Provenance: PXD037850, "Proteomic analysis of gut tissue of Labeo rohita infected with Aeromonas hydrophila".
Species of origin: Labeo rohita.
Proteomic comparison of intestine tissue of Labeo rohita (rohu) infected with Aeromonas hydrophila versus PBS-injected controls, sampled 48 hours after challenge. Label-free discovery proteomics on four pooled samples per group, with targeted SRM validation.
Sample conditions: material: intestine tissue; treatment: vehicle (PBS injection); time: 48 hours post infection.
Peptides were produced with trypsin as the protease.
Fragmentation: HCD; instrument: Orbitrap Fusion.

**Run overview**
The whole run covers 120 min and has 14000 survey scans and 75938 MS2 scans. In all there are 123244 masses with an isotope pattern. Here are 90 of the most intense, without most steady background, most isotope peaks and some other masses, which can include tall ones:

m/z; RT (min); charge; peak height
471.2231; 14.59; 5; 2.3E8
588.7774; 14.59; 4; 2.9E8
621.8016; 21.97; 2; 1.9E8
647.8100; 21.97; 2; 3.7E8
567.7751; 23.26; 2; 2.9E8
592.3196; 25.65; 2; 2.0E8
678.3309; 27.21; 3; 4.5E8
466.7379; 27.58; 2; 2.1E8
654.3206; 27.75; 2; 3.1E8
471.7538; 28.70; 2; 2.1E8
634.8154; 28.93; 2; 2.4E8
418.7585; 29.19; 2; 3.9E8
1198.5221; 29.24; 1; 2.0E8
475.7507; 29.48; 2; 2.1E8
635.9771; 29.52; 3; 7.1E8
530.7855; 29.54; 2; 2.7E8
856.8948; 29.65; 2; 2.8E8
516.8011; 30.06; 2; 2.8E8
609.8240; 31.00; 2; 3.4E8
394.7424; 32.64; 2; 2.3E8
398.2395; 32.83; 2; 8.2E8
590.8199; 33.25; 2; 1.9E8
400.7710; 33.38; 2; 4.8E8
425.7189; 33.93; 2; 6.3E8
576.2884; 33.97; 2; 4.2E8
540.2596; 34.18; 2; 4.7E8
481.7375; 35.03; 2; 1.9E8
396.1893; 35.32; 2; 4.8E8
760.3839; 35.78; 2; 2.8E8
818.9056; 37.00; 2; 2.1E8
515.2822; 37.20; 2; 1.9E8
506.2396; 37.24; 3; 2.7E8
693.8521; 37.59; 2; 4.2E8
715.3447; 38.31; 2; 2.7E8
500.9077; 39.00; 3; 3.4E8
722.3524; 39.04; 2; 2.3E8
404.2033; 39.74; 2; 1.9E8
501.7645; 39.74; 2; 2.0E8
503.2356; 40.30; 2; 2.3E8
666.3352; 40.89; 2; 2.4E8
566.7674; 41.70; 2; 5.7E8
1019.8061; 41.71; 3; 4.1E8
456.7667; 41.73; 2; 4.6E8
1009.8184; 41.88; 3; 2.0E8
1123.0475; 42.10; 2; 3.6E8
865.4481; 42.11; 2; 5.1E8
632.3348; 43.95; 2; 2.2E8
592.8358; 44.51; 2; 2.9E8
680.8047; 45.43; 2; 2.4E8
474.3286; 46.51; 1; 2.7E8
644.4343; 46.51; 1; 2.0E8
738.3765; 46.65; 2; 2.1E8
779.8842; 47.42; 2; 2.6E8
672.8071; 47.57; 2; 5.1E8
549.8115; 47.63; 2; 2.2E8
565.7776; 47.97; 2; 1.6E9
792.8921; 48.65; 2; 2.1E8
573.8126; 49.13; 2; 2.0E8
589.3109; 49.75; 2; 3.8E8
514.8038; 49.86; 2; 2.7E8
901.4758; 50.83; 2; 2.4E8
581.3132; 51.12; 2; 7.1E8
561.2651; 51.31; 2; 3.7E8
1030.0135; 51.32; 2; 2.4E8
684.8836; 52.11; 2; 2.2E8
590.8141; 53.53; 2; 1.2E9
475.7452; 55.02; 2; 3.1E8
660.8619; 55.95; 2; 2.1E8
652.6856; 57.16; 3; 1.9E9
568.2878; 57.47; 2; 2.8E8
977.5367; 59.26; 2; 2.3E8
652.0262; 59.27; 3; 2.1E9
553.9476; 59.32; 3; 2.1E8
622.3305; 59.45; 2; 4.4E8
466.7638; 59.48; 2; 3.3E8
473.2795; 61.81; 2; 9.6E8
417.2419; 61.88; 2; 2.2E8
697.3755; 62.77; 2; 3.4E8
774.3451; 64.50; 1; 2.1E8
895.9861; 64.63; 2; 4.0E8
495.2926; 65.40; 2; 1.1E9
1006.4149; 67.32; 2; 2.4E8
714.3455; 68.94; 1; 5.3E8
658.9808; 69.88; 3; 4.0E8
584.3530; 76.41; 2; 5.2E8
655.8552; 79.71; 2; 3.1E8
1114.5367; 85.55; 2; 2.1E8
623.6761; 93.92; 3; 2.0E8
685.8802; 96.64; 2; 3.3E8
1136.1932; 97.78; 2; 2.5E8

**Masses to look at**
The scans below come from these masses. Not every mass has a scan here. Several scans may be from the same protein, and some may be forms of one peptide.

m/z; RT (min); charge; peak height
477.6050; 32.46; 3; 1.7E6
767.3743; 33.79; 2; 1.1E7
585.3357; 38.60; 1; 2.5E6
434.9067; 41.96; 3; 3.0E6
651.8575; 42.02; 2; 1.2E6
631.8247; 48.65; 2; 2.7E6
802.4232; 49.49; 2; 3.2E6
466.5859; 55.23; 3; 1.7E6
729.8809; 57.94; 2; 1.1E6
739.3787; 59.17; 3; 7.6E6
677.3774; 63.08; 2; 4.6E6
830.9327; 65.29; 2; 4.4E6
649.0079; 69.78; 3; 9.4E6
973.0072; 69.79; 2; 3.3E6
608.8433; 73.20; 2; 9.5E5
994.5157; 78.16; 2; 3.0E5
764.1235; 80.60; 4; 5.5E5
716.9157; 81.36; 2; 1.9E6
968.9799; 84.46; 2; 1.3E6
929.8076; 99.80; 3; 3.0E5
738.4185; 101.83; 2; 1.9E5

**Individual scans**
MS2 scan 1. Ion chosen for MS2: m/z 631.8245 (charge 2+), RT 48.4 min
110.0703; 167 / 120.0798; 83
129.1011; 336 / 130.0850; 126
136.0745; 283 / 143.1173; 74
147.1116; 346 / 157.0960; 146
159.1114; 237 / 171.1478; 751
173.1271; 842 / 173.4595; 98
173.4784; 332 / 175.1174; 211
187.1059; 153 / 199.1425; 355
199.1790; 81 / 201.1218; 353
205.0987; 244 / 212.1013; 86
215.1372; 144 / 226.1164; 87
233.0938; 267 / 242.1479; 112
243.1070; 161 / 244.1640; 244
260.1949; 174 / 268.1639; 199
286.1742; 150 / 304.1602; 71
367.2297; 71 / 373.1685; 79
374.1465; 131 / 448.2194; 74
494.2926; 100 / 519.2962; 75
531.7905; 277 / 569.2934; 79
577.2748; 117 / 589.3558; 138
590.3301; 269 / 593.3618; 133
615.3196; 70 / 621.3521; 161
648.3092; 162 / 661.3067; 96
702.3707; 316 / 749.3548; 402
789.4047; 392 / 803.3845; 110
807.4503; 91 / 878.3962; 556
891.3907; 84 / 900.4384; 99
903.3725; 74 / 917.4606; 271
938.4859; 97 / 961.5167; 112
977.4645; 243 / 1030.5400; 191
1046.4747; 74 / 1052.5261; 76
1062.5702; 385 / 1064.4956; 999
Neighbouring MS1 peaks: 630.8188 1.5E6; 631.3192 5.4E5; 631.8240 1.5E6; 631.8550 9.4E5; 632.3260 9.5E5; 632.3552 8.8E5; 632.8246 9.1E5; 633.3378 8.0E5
Candidate: VVSVETAEC[Carbamidomethyl]LR
Confidence in the match: 99%
From: Mitochondrial amidoxime-reducing component 1 (H4Q32_011302, A0ABQ8LVW5)
Fragment ions:
- 1064.50: y9
- 171.15: a2
- 878.40: y7
- 749.35: y6
- 199.14: b2
- 977.46: y8
- 175.12: y1
- 268.16: b3-H2O
- 648.31: y5
- 286.17: b3
- 577.27: y4
- 367.23: b4-H2O

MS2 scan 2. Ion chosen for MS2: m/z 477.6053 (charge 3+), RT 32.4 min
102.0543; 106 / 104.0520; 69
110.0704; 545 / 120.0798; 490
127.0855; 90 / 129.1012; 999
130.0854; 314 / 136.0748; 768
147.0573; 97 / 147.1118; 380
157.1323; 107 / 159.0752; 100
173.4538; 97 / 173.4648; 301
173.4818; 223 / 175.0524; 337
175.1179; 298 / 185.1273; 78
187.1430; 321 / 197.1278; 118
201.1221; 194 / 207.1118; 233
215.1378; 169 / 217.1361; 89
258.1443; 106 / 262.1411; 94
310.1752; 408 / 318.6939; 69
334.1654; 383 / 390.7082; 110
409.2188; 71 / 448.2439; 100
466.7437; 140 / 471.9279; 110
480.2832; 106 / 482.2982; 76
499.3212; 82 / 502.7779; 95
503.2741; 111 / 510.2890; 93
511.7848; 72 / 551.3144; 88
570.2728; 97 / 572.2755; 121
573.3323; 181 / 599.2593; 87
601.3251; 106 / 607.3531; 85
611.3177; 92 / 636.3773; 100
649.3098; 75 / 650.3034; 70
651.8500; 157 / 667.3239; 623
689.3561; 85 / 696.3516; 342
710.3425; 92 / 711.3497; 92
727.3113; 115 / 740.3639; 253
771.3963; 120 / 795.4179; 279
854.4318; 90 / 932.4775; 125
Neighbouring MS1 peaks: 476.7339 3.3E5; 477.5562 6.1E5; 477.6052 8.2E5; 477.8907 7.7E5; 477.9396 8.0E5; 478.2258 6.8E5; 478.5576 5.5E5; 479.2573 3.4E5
Candidate: KTGVLHVGETVYK
Confidence in the match: 99%
From: Mitochondrial amidoxime-reducing component 1 (H4Q32_011302, A0ABQ8LVW5)
Fragment ions:
- 129.10: y1-H2O
- 136.07: Imm-Y
- 110.07: Imm-H
- 310.18: y2
- 147.11: y1
- 696.35: y6
- 130.09: y1-NH3
- 795.42: y7
- 651.85: y12++
- 466.74: y8++
- 932.48: y8
- 503.27: b10-NH3++
- 471.93: precursor-NH3+++
- 258.14: int. TGV
- 102.05: Imm-E
- 601.33: y11++
- 636.38: b6
- 502.78: b10-H2O++
- 510.29: y4
- 499.32: b5
- 482.30: b5-NH3
- 511.78: b10++
- 318.69: b6++

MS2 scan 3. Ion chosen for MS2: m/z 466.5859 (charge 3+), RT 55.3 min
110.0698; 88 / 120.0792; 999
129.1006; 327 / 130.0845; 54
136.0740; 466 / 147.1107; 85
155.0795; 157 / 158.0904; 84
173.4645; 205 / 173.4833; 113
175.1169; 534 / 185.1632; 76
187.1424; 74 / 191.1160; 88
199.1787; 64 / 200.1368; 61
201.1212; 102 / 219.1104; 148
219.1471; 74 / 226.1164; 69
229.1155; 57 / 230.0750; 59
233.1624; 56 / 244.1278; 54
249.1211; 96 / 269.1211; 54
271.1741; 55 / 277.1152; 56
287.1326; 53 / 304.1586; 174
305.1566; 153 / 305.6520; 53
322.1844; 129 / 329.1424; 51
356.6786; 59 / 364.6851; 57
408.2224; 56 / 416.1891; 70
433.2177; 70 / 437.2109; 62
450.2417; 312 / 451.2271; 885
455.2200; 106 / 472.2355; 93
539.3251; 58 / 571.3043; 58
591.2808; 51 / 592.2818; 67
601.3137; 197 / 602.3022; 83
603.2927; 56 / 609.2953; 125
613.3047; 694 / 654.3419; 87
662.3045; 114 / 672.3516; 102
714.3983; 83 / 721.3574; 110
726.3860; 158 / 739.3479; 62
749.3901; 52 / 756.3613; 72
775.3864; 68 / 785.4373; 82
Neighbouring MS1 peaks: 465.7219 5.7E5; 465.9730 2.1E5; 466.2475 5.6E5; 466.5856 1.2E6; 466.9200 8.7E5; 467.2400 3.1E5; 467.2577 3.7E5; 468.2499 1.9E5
Candidate: LDKDVTIYQFR
Confidence in the match: 99%
From: Mitochondrial amidoxime-reducing component 1 (H4Q32_011302, A0ABQ8LVW5)
Fragment ions:
- 120.08: Imm-F
- 613.30: y4
- 175.12: y1
- 136.07: Imm-Y
- 450.24: y3
- 726.39: y5
- 305.16: y2-NH3
- 322.18: y2
- 201.12: a2
- 672.35: b6
- 472.24: b4
- 654.34: b6-H2O
- 158.09: y1-NH3
- 785.44: b7
- 433.22: y3-NH3
- 571.30: b5
- 229.12: b2
- 244.13: int. DK

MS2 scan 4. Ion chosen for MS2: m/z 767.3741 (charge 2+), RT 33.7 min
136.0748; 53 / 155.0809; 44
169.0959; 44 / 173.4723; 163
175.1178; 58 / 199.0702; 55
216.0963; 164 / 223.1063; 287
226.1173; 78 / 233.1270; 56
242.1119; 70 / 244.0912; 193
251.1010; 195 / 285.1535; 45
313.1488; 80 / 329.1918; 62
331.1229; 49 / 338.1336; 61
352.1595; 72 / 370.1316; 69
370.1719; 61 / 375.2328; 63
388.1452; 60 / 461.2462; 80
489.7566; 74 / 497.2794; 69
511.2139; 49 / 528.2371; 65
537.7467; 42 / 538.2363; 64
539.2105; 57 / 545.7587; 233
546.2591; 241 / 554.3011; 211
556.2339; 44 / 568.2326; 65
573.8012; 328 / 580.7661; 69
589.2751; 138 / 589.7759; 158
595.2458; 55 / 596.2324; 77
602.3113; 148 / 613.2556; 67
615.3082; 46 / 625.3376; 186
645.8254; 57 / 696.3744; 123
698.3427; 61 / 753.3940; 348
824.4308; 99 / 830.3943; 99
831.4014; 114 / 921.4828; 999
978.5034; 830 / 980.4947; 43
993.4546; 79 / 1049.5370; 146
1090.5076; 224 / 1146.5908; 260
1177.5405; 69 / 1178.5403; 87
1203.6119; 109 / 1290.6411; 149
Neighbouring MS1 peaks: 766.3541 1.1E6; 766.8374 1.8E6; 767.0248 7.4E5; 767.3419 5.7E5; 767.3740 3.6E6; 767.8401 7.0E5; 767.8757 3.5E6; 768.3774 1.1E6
Candidate: not identified

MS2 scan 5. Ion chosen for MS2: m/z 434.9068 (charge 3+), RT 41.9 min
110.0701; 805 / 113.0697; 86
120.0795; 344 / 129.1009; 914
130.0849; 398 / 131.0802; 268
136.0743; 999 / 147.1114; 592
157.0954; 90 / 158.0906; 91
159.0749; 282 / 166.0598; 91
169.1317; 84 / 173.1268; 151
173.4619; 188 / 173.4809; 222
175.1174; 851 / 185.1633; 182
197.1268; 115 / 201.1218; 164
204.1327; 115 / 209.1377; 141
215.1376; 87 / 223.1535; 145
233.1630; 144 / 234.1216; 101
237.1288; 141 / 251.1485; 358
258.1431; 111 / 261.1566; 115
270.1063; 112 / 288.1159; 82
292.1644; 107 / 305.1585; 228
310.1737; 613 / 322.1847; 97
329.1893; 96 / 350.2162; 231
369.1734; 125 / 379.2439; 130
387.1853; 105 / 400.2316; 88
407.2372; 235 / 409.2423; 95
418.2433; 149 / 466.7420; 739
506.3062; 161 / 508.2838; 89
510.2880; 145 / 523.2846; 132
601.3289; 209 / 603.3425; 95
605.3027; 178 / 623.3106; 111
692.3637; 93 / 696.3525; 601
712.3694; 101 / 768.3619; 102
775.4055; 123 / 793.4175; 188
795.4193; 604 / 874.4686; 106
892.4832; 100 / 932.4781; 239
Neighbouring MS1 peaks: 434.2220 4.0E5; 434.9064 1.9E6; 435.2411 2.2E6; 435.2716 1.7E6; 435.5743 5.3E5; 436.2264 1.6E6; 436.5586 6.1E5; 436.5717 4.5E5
Relative to scan 2, this peptide measures about 128.10 Da lighter. Shared peaks include that scan's y1, y2, y4, y6, y7, y8, y8++ and y11++. Moved by the same mass: that scan's b6 to 508.28 (b5 here).
Candidate: TGVLHVGETVYK
Confidence in the match: 99%
From: Mitochondrial amidoxime-reducing component 1 (H4Q32_011302, A0ABQ8LVW5)
Fragment ions:
- 136.07: Imm-Y
- 129.10: y1-H2O
- 110.07: Imm-H
- 466.74: y8++
- 310.17: y2
- 795.42: y7
- 696.35: y6
- 147.11: y1
- 130.08: y1-NH3
- 251.15: int. LH
- 159.07: b2
- 131.08: a2
- 932.48: y8
- 407.24: int. GVLH
- 350.22: int. VLH
- 601.33: y11++
- 793.42: b8
- 201.12: int. TV
- 173.13: int. TV-CO
- 510.29: y4
- 223.15: int. LH-CO
- 523.28: y9++
- 775.41: b8-H2O
- 270.11: int. GET-H2O
- 258.14: b3
- 292.16: y2-H2O
- 387.19: int. VGET
- 409.24: y3
- 157.10: int. GV
- 508.28: b5
- 288.12: int. GET

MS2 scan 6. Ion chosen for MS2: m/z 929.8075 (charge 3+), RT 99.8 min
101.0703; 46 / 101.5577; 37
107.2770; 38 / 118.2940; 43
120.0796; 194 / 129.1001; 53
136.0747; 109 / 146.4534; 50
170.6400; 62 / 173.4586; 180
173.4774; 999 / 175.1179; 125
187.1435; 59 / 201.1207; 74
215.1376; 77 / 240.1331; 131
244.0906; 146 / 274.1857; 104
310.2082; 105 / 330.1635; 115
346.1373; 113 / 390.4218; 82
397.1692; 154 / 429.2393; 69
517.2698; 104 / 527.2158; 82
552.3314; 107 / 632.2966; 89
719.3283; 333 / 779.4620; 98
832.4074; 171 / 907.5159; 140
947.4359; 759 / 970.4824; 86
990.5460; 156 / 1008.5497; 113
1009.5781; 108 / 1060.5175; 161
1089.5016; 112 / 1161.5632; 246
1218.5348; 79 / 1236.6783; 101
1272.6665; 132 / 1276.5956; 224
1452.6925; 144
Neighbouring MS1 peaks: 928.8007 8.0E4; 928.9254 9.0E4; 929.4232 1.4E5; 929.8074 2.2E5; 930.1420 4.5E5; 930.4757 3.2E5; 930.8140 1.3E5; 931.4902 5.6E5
Candidate: IPVLENLGATLDQFDTIDLSDNEVR
Confidence in the match: 99%
From: Pro convertase subtilisin kexin type 6 isoform X1 (ROHU_001792, A0A498P0M2)
Fragment ions:
- 947.44: y8
- 719.33: y6
- 1161.56: y10
- 1276.60: y11
- 120.08: Imm-F
- 832.41: y7
- 1060.52: y9
- 990.55: b10-H2O
- 244.09: int. EN
- 907.52: b9
- 175.12: y1
- 330.16: int. TLD
- 552.33: b5
- 310.21: b3
- 274.19: y2
- 517.27: y4
- 1236.68: b12
- 779.46: b7
- 632.30: y5
- 215.14: int. TL
- 201.12: int. LS
- 187.14: int. TL-CO
- 101.07: Imm-Q

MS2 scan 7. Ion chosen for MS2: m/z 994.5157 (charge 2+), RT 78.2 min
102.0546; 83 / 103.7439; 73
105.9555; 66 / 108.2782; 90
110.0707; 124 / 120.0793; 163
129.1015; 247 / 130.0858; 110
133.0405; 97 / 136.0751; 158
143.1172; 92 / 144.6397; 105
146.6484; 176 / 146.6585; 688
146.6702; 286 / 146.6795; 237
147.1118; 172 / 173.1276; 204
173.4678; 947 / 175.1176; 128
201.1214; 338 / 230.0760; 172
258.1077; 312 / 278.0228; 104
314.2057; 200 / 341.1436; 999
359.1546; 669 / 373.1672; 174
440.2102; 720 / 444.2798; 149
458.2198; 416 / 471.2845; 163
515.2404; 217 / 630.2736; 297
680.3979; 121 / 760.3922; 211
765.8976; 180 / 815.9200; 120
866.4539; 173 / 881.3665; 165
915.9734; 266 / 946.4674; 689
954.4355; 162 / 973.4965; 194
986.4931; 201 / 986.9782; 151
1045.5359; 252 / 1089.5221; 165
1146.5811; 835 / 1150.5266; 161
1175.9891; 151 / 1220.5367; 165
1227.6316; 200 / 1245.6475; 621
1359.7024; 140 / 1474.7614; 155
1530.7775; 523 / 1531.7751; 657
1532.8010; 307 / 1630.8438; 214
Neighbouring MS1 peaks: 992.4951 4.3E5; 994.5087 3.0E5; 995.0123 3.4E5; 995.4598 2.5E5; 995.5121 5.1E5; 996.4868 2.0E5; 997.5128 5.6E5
Candidate: [Carbamyl]-DVTVGDIVTVGEC[Carbamidomethyl]RPLSK
Confidence in the match: 90%
From: Small ribosomal subunit protein uS17 (ROHU_013475, A0A498L9A3)
Fragment ions:
- 341.14: b3-H2O
- 1146.58: y10
- 440.21: b4-H2O
- 946.47: y8
- 359.15: b3
- 1531.78: y14 13C
- 1245.65: y11
- 1530.78: y14
- 458.22: b4
- 201.12: int. VT
- 258.11: b2
- 630.27: b6
- 1045.54: y9
- 129.10: y1-H2O
- 515.24: b5
- 173.13: int. VT-CO
- 314.21: int. IVT
- 1227.63: y11-H2O
- 765.90: y14++
- 373.17: int. TVGD
- 147.11: y1
- 444.28: y4
- 130.09: y1-NH3
- 133.04: Imm-C(cam)
- 102.05: Imm-E

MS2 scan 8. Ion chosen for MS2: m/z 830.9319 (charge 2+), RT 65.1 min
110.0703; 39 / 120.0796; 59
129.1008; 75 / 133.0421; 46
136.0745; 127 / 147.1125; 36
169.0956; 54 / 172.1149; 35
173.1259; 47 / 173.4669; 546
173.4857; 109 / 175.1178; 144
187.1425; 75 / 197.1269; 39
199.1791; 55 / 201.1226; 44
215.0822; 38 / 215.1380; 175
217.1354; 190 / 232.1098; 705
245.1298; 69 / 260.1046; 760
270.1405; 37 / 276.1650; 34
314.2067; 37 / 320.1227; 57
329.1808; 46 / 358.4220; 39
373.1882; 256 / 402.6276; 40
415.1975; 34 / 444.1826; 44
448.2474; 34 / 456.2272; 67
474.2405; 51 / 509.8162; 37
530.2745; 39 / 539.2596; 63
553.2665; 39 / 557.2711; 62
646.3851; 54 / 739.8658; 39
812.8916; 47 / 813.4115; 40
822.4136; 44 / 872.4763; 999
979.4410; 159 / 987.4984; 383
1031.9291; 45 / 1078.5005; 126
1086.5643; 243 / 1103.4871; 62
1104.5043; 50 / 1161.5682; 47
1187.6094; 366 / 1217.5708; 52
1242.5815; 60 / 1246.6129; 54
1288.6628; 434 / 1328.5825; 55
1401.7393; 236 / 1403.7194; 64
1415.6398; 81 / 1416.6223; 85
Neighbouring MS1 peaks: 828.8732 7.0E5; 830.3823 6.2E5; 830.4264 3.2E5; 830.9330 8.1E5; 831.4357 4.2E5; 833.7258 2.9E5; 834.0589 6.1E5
Candidate: C[Carbamidomethyl]VLTTVDPETGVITR
Confidence in the match: 99%
From: Mitochondrial amidoxime-reducing component 1 (H4Q32_011302, A0ABQ8LVW5)
Fragment ions:
- 872.48: y8
- 260.10: b2
- 232.11: a2
- 1288.66: y12
- 987.50: y9
- 1187.61: y11
- 373.19: b3
- 1086.56: y10
- 1401.74: y13
- 215.14: int. LT
- 175.12: y1
- 187.14: int. LT-CO
- 456.23: b4-H2O
- 557.27: b5-H2O
- 646.39: y6
- 474.24: b4
- 173.13: int. TV-CO
- 133.04: a1
- 201.12: int. TV
- 822.41: precursor-NH3++
- 197.13: int. LT-H2O
- 314.21: int. VLT
- 276.17: y2

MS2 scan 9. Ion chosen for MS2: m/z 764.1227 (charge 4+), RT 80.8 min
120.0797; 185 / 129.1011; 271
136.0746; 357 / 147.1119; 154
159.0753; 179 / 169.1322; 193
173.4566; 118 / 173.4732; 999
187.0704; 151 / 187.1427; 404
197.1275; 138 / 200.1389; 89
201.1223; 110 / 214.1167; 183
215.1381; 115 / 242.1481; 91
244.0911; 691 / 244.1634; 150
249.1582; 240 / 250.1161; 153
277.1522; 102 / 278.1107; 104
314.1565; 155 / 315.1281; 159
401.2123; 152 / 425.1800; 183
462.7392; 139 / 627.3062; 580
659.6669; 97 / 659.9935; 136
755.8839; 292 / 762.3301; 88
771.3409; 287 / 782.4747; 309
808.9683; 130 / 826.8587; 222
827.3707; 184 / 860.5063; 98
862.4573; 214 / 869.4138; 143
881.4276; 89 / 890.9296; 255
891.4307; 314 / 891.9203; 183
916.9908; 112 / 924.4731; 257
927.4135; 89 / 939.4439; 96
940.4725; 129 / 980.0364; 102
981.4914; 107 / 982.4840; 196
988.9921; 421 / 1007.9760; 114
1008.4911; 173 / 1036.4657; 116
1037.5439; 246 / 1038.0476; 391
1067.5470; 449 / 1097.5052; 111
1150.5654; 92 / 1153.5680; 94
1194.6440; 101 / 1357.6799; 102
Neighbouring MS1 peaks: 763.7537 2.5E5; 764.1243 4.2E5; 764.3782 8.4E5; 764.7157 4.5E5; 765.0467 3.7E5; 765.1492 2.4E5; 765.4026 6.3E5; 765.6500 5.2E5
Candidate: no confident match

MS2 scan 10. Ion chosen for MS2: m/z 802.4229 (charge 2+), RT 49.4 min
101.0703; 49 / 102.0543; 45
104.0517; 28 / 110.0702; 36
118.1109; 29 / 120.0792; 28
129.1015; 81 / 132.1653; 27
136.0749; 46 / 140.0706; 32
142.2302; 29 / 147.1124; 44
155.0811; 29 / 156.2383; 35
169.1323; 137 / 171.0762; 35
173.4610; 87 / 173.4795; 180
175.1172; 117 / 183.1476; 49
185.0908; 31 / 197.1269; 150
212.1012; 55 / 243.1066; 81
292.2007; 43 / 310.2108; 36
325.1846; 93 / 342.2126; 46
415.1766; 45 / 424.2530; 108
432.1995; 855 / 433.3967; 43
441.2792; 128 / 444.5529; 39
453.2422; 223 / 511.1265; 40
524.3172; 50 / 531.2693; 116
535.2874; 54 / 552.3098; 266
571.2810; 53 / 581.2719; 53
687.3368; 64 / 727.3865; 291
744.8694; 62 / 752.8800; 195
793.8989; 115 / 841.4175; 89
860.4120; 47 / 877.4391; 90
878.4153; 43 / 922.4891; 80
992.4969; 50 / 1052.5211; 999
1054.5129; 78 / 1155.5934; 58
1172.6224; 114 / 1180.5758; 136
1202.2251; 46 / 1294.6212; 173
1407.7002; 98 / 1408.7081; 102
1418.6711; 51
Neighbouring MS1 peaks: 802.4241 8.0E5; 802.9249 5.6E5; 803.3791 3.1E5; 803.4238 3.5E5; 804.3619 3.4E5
Candidate: VPLNQPNNPVVPC[Carbamidomethyl]R
Confidence in the match: 99%
From: Mitochondrial amidoxime-reducing component 1 (H4Q32_011302, A0ABQ8LVW5)
Fragment ions:
- 1052.52: y9
- 432.20: y3
- 727.39: y6
- 552.31: b5
- 453.24: int. PLNQ
- 752.88: y13++
- 1294.62: y11
- 197.13: b2
- 169.13: a2
- 1180.58: y10
- 175.12: y1
- 531.27: y4
- 793.90: precursor-NH3++
- 1172.62: b11
- 424.25: b4
- 1408.71: y12 13C
- 1407.70: y12
- 325.18: int. PLN
- 877.44: b8
- 841.42: y7
- 243.11: int. NQ
- 1155.59: b11-NH3
- 212.10: int. PN
- 535.29: b5-NH3
- 524.32: a5
- 101.07: Imm-Q
- 860.41: b8-NH3
- 415.18: y3-NH3
- 292.20: b3-H2O
- 310.21: b3

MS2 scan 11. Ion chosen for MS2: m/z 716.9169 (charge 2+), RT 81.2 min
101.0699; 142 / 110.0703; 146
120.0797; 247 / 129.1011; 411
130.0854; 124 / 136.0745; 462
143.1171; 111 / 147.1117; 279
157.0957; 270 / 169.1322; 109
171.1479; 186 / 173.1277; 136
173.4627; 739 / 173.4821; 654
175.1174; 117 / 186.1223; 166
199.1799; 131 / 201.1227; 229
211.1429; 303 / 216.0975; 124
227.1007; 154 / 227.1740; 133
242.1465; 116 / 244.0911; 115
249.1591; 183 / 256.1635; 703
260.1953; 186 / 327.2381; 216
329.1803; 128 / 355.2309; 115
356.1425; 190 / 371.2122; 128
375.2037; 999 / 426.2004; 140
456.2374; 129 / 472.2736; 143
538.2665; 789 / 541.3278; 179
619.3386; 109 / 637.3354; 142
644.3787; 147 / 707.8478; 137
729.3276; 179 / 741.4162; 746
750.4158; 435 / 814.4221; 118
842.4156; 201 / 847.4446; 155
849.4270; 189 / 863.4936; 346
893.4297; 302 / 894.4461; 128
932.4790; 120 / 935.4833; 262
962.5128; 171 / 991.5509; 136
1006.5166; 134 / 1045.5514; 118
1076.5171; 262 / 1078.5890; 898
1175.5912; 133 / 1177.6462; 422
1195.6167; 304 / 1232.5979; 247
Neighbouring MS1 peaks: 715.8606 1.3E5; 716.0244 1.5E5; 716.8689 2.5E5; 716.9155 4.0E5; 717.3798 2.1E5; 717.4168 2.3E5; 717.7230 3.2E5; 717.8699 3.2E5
Candidate: VGVVSQLLVYPMK
Confidence in the match: 99%
From: Mitochondrial amidoxime-reducing component 1 (H4Q32_011302, A0ABQ8LVW5)
Fragment ions:
- 375.20: y3
- 1078.59: y9
- 538.27: y4
- 256.16: b3
- 136.07: Imm-Y
- 750.42: y6
- 1177.65: y10
- 129.10: a2
- 863.49: y7
- 147.11: y1
- 157.10: b2
- 327.24: a4
- 101.07: Imm-Q
- 637.34: y5
- 991.55: y8
- 329.18: int. SQL
- 130.09: y1-NH3
- 355.23: b4

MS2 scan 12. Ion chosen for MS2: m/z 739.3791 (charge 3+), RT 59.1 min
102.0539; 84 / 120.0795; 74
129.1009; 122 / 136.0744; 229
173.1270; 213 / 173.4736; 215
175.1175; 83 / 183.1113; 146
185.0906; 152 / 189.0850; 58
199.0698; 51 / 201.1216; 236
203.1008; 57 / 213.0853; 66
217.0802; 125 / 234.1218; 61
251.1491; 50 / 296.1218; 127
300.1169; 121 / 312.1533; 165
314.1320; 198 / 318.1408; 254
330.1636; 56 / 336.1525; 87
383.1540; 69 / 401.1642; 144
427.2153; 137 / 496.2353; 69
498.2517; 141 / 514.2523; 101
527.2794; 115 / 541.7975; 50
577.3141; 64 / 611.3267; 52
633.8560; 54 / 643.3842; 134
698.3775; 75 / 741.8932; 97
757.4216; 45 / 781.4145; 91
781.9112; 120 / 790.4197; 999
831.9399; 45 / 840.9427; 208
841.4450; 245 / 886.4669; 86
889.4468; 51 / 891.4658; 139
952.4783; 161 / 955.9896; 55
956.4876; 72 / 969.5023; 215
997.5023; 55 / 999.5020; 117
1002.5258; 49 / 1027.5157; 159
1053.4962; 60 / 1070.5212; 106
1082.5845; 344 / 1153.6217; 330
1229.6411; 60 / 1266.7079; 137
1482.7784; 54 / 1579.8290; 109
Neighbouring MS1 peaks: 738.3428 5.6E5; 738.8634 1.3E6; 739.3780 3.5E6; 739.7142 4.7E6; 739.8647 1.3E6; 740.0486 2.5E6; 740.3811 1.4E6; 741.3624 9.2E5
Candidate: ALNSNHPSEILIHNVNC[Carbamidomethyl]RK
Confidence in the match: 90%
From: Reverse transcriptase domain-containing protein (H4Q32_029349, A0ABQ8MVY4)
Fragment ions:
- 790.42: y13++
- 1153.62: y9
- 314.13: int. PSE
- 1266.71: y10
- 427.22: int. PSEI
- 296.12: int. PSE-H2O
- 129.10: y1-H2O
- 781.91: y13-NH3++
- 1579.83: y13
- 741.89: y12++
- 781.41: y13-H2O++
- 102.05: Imm-E
- 698.38: y11++
- 577.31: y9++
- 330.16: y5-NH3++
- 633.86: y10++
- 1482.78: y12

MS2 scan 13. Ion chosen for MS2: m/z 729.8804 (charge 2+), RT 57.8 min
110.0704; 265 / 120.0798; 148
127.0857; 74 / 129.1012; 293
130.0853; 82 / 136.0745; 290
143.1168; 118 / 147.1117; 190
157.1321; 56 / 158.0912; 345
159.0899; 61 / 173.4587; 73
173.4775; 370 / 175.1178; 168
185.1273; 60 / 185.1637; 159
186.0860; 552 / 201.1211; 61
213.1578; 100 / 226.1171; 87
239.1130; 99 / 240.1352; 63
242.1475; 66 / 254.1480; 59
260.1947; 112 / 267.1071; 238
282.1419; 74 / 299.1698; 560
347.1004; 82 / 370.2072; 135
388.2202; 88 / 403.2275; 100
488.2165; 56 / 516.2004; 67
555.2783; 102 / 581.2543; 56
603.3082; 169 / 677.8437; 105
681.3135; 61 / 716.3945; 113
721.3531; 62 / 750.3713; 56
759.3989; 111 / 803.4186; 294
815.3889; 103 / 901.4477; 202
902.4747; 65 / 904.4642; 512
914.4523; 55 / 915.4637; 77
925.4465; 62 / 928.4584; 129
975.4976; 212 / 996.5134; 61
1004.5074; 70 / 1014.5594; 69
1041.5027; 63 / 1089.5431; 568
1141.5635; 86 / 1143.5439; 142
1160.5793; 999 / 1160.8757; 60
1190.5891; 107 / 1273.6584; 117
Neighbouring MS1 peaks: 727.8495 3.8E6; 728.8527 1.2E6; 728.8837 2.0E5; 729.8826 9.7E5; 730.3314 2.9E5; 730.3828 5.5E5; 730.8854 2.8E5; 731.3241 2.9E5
Candidate: NAIANATSLAEVER
Confidence in the match: 99%
From: Pro convertase subtilisin kexin type 6 isoform X1 (ROHU_001792, A0A498P0M2)
Fragment ions:
- 1160.58: y11
- 1089.54: y10
- 299.17: b3
- 186.09: b2
- 904.46: y8
- 158.09: a2
- 803.42: y7
- 975.50: y9
- 603.31: y5
- 175.12: y1
- 1143.54: y11-NH3
- 370.21: b4
- 1273.66: y12
- 716.39: y6
- 555.28: b6
- 403.23: y3
- 282.14: b3-NH3
- 721.35: precursor-NH3++
- 201.12: int. SL
- 185.13: int. AI
- 157.13: int. AI-CO

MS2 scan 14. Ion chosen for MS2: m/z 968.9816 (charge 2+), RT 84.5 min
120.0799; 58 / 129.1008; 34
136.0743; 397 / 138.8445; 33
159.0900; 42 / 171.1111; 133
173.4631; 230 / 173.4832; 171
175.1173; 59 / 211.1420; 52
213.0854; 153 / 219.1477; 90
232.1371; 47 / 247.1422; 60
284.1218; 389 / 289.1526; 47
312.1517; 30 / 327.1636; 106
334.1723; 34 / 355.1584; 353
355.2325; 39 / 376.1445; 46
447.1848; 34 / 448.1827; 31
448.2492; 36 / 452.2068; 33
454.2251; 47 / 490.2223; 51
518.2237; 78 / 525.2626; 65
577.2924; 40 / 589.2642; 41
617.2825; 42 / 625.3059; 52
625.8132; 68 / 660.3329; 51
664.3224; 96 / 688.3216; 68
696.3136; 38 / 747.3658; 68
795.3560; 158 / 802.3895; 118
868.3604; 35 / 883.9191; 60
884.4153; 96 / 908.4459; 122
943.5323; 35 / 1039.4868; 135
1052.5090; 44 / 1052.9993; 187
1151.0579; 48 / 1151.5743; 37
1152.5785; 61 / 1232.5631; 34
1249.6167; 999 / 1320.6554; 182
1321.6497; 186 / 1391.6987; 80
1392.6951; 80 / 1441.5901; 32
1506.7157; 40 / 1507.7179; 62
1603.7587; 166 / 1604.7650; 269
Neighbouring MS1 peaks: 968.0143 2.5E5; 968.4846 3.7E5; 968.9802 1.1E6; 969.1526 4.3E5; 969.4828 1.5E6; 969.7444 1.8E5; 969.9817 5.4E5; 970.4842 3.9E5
Candidate: VAYPDAAPIMLMSESSVR
Confidence in the match: 99%
From: Mitochondrial amidoxime-reducing component 1 (H4Q32_011302, A0ABQ8LVW5)
Fragment ions:
- 1249.62: y11
- 136.07: Imm-Y
- 284.12: int. PDA
- 355.16: int. PDAA
- 1604.77: y15 13C
- 1321.65: y12 13C
- 1320.66: y12
- 1603.76: y15
- 795.36: y7
- 213.09: int. PD
- 1039.49: y9
- 171.11: b2
- 908.45: y8
- 802.39: y15++
- 664.32: y6
- 884.42: y16++ 13C
- 1392.70: y13 13C
- 1391.70: y13
- 688.32: b7
- 625.81: y11++ 13C
- 1507.72: y14 13C
- 1152.58: y10
- 883.92: y16++
- 175.12: y1
- 625.31: y11++
- 211.14: int. PI
- 660.33: a7
- 376.14: int. YPD
- 617.28: b6
- 1506.72: y14
- 577.29: y5
- 448.25: y4
- 447.18: int. AYPD
- 334.17: b3
- 452.21: int. PDAAP

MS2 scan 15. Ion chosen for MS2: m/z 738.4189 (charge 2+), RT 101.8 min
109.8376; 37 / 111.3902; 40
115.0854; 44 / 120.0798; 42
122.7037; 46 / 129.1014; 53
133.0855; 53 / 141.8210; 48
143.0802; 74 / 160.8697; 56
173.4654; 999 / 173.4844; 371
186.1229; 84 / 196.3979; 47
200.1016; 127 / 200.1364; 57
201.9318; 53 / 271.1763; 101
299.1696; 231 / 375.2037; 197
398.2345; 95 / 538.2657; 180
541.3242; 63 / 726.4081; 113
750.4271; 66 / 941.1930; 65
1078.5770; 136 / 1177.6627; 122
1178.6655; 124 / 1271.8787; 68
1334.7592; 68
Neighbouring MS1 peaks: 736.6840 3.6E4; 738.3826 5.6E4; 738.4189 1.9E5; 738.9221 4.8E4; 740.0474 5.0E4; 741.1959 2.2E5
Against scan 11, this peptide measures about 43.00 Da heavier. Shared peaks include that scan's y3, y4, y6, y9 and y10. Moved by the same mass: that scan's b2 to 200.10, b3 to 299.17, b4 to 398.23.
Candidate: [Carbamyl]-VGVVSQLLVYPMK
Confidence in the match: 85%
From: Mitochondrial amidoxime-reducing component 1 (H4Q32_011302, A0ABQ8LVW5)
Fragment ions:
- 299.17: b3
- 375.20: y3
- 538.27: y4
- 1078.58: y9
- 200.10: b2
- 1178.67: y10 13C
- 1177.66: y10
- 726.41: b7
- 271.18: a3
- 398.23: b4
- 143.08: b1
- 750.43: y6
- 129.10: y1-H2O
- 115.09: a1

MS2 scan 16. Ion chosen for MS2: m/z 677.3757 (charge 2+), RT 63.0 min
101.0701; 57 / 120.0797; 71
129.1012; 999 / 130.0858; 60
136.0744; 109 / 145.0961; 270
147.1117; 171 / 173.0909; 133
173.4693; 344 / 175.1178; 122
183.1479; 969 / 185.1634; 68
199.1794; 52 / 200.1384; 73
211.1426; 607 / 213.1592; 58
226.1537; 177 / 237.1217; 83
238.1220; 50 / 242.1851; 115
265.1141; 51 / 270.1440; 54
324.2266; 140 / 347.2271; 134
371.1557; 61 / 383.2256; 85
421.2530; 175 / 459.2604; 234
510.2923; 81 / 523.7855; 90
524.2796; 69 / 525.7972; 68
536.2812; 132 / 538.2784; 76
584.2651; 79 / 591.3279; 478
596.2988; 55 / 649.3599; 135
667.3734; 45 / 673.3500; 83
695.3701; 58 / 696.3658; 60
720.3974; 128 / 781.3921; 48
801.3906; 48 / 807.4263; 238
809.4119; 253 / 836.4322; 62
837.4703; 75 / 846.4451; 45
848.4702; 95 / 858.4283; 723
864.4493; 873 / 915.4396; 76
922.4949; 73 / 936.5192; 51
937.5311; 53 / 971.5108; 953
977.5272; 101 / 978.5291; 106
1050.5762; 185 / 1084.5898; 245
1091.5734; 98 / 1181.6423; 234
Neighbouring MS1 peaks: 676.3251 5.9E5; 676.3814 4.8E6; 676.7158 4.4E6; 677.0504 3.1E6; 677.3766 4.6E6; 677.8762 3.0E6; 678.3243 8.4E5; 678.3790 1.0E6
Candidate: TAPILGQYYTVK
Confidence in the match: 99%
From: Mitochondrial amidoxime-reducing component 1 (H4Q32_011302, A0ABQ8LVW5)
Fragment ions:
- 129.10: y1-H2O
- 971.51: y8
- 858.43: y7
- 591.33: y10++
- 145.10: a2
- 1084.59: y9
- 1181.64: y10
- 147.11: y1
- 324.23: int. PIL
- 347.23: y3
- 173.09: b2
- 136.07: Imm-Y
- 383.23: b4
- 673.35: y5
- 510.29: y4
- 130.09: y1-NH3
- 101.07: Imm-Q
- 270.14: b3
Likely also present: IKPKPSADVNIGSALDFVR, 3+, precursor 676.38. Ions: y1 175.12, b2 242.19, y3 421.25, y4 536.28, y5 649.36, y6 720.40, y7 807.43, b8 837.47, y8 864.45, y9 977.53, y10 1091.57

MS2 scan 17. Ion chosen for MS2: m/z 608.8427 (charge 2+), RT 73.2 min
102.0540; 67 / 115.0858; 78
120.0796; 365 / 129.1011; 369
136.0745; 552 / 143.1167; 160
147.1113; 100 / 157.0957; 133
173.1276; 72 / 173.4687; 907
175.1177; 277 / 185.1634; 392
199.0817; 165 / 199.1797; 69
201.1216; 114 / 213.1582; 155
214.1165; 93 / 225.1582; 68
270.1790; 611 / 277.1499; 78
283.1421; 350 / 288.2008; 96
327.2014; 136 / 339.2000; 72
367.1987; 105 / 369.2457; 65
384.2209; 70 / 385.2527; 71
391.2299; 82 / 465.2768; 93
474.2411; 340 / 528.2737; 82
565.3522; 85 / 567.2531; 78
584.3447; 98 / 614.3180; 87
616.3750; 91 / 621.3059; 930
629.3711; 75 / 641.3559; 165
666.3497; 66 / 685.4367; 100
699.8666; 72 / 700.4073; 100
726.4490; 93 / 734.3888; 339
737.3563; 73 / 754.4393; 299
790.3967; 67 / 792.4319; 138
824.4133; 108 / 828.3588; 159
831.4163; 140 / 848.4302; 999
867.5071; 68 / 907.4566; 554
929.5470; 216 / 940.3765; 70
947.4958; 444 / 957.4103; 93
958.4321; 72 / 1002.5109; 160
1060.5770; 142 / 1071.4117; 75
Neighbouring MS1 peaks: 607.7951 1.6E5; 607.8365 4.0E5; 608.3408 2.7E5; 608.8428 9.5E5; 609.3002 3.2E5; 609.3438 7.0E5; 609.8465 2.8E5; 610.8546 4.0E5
Candidate: GVLVNIFGQNR
Confidence in the match: 99%
From: Mitochondrial amidoxime-reducing component 1 (H4Q32_011302, A0ABQ8LVW5)
Fragment ions:
- 848.43: y7
- 621.31: y5
- 270.18: b3
- 947.50: y8
- 129.10: a2
- 120.08: Imm-F
- 474.24: y4
- 734.39: y6
- 175.12: y1
- 1060.58: y9
- 327.20: int. LVN
- 157.10: b2
- 214.12: int. VN
- 465.28: b5-H2O
- 369.25: b4
Likely also present: LVGNMAMLPLR, 2+, precursor 607.84. Ions: b2 213.16, y2 288.20, b4 384.22, y3 385.25, y5 629.37, y6 700.41, y9 1002.51

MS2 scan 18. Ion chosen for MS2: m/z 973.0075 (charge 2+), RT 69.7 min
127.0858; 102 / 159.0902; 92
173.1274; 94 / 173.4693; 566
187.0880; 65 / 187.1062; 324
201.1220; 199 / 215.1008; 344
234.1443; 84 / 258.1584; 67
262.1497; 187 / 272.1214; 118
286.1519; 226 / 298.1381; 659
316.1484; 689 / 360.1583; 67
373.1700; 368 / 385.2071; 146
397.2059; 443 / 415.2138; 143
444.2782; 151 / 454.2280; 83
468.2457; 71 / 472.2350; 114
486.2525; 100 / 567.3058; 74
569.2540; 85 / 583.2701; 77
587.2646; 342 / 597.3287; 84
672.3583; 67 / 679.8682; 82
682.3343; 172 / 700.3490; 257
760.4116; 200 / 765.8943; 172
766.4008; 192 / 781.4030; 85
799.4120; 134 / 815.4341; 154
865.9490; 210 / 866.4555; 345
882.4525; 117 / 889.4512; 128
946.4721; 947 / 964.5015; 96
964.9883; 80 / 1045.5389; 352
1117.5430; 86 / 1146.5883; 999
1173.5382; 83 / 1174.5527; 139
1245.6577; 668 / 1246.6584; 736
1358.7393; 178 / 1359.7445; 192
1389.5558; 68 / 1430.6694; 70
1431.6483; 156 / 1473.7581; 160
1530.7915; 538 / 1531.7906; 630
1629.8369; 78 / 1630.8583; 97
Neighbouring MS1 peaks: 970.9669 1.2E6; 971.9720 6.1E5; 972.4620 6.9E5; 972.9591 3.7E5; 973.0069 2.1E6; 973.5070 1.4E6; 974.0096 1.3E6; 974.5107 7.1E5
Against scan 7, this peptide measures about 43.02 Da lighter. Shared peaks include that scan's y4, y8, y9, y10, y11, y14 and y14++. Moved by the same mass: that scan's b4 to 415.21, b5 to 472.24, b6 to 587.26.
Candidate: DVTVGDIVTVGEC[Carbamidomethyl]RPLSK
Confidence in the match: 99%
From: Small ribosomal subunit protein uS17 (ROHU_013475, A0A498L9A3)
Fragment ions:
- 1146.59: y10
- 946.47: y8
- 1246.66: y11 13C
- 316.15: b3
- 1245.66: y11
- 298.14: b3-H2O
- 1531.79: y14 13C
- 1530.79: y14
- 397.21: b4-H2O
- 373.17: int. TVGD
- 1045.54: y9
- 866.46: y16++ 13C
- 215.10: b2
- 587.26: b6
- 187.11: a2
- 700.35: b7
- 865.95: y16++
- 760.41: y6
- 201.12: int. VT
- 766.40: y14++ 13C
- 1359.74: y12 13C
- 1358.74: y12
- 765.89: y14++
- 682.33: b7-H2O
- 1473.76: y13
- 815.43: y15++
- 444.28: y4
- 385.21: int. VGDI
- 415.21: b4
- 799.41: b8
- 889.45: y7
- 272.12: int. VGD
- 882.45: b9-H2O
- 472.24: b5
- 964.50: precursor-NH3++
- 173.13: int. VT-CO
- 569.25: b6-H2O
- 781.40: b8-H2O
- 234.14: y2
- 454.23: b5-H2O
- 679.87: y12++
- 1629.84: y15

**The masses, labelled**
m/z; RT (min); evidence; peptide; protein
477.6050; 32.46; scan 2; KTGVLHVGETVYK; Mitochondrial amidoxime-reducing component 1 (A0ABQ8LVW5)
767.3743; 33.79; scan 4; unknown; -
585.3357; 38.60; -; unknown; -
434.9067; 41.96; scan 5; TGVLHVGETVYK; Mitochondrial amidoxime-reducing component 1 (A0ABQ8LVW5)
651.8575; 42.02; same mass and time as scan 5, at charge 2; TGVLHVGETVYK; Mitochondrial amidoxime-reducing component 1 (A0ABQ8LVW5)
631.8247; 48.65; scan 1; VVSVETAEC[Carbamidomethyl]LR; Mitochondrial amidoxime-reducing component 1 (A0ABQ8LVW5)
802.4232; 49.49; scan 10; VPLNQPNNPVVPC[Carbamidomethyl]R; Mitochondrial amidoxime-reducing component 1 (A0ABQ8LVW5)
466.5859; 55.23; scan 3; LDKDVTIYQFR; Mitochondrial amidoxime-reducing component 1 (A0ABQ8LVW5)
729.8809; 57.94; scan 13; NAIANATSLAEVER; Pro convertase subtilisin kexin type 6 isoform X1 (A0A498P0M2)
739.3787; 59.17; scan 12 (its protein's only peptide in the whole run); ALNSNHPSEILIHNVNC[Carbamidomethyl]RK; Reverse transcriptase domain-containing protein (A0ABQ8MVY4) (rests on one peptide)
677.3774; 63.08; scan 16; TAPILGQYYTVK; Mitochondrial amidoxime-reducing component 1 (A0ABQ8LVW5)
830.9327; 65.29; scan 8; C[Carbamidomethyl]VLTTVDPETGVITR; Mitochondrial amidoxime-reducing component 1 (A0ABQ8LVW5)
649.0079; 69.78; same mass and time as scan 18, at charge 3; DVTVGDIVTVGEC[Carbamidomethyl]RPLSK; Small ribosomal subunit protein uS17 (A0A498L9A3)
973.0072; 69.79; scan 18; DVTVGDIVTVGEC[Carbamidomethyl]RPLSK; Small ribosomal subunit protein uS17 (A0A498L9A3)
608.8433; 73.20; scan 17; GVLVNIFGQNR; Mitochondrial amidoxime-reducing component 1 (A0ABQ8LVW5)
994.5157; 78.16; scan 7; [Carbamyl]-DVTVGDIVTVGEC[Carbamidomethyl]RPLSK; Small ribosomal subunit protein uS17 (A0A498L9A3)
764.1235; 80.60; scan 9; unknown; -
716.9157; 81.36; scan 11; VGVVSQLLVYPMK; Mitochondrial amidoxime-reducing component 1 (A0ABQ8LVW5)
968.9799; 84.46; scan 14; VAYPDAAPIMLMSESSVR; Mitochondrial amidoxime-reducing component 1 (A0ABQ8LVW5)
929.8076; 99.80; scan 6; IPVLENLGATLDQFDTIDLSDNEVR; Pro convertase subtilisin kexin type 6 isoform X1 (A0A498P0M2)
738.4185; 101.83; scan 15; [Carbamyl]-VGVVSQLLVYPMK; Mitochondrial amidoxime-reducing component 1 (A0ABQ8LVW5)

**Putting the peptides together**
- Scans 1, 2, 3, 5, 8, 10, 11, 14, 15, 16 and 17: 10 peptides of Mitochondrial amidoxime-reducing component 1 (H4Q32_011302, A0ABQ8LVW5). These scans cover residues 5-15, 47-59, 63-73, 128-141, 188-205, 211-221, 256-270 and 289-313 of its 316 residues.
- Scans 6 and 13: 2 peptides of Pro convertase subtilisin kexin type 6 isoform X1 (ROHU_001792, A0A498P0M2). These scans cover residues 3379-3403 and 3550-3563 of its 3628 residues.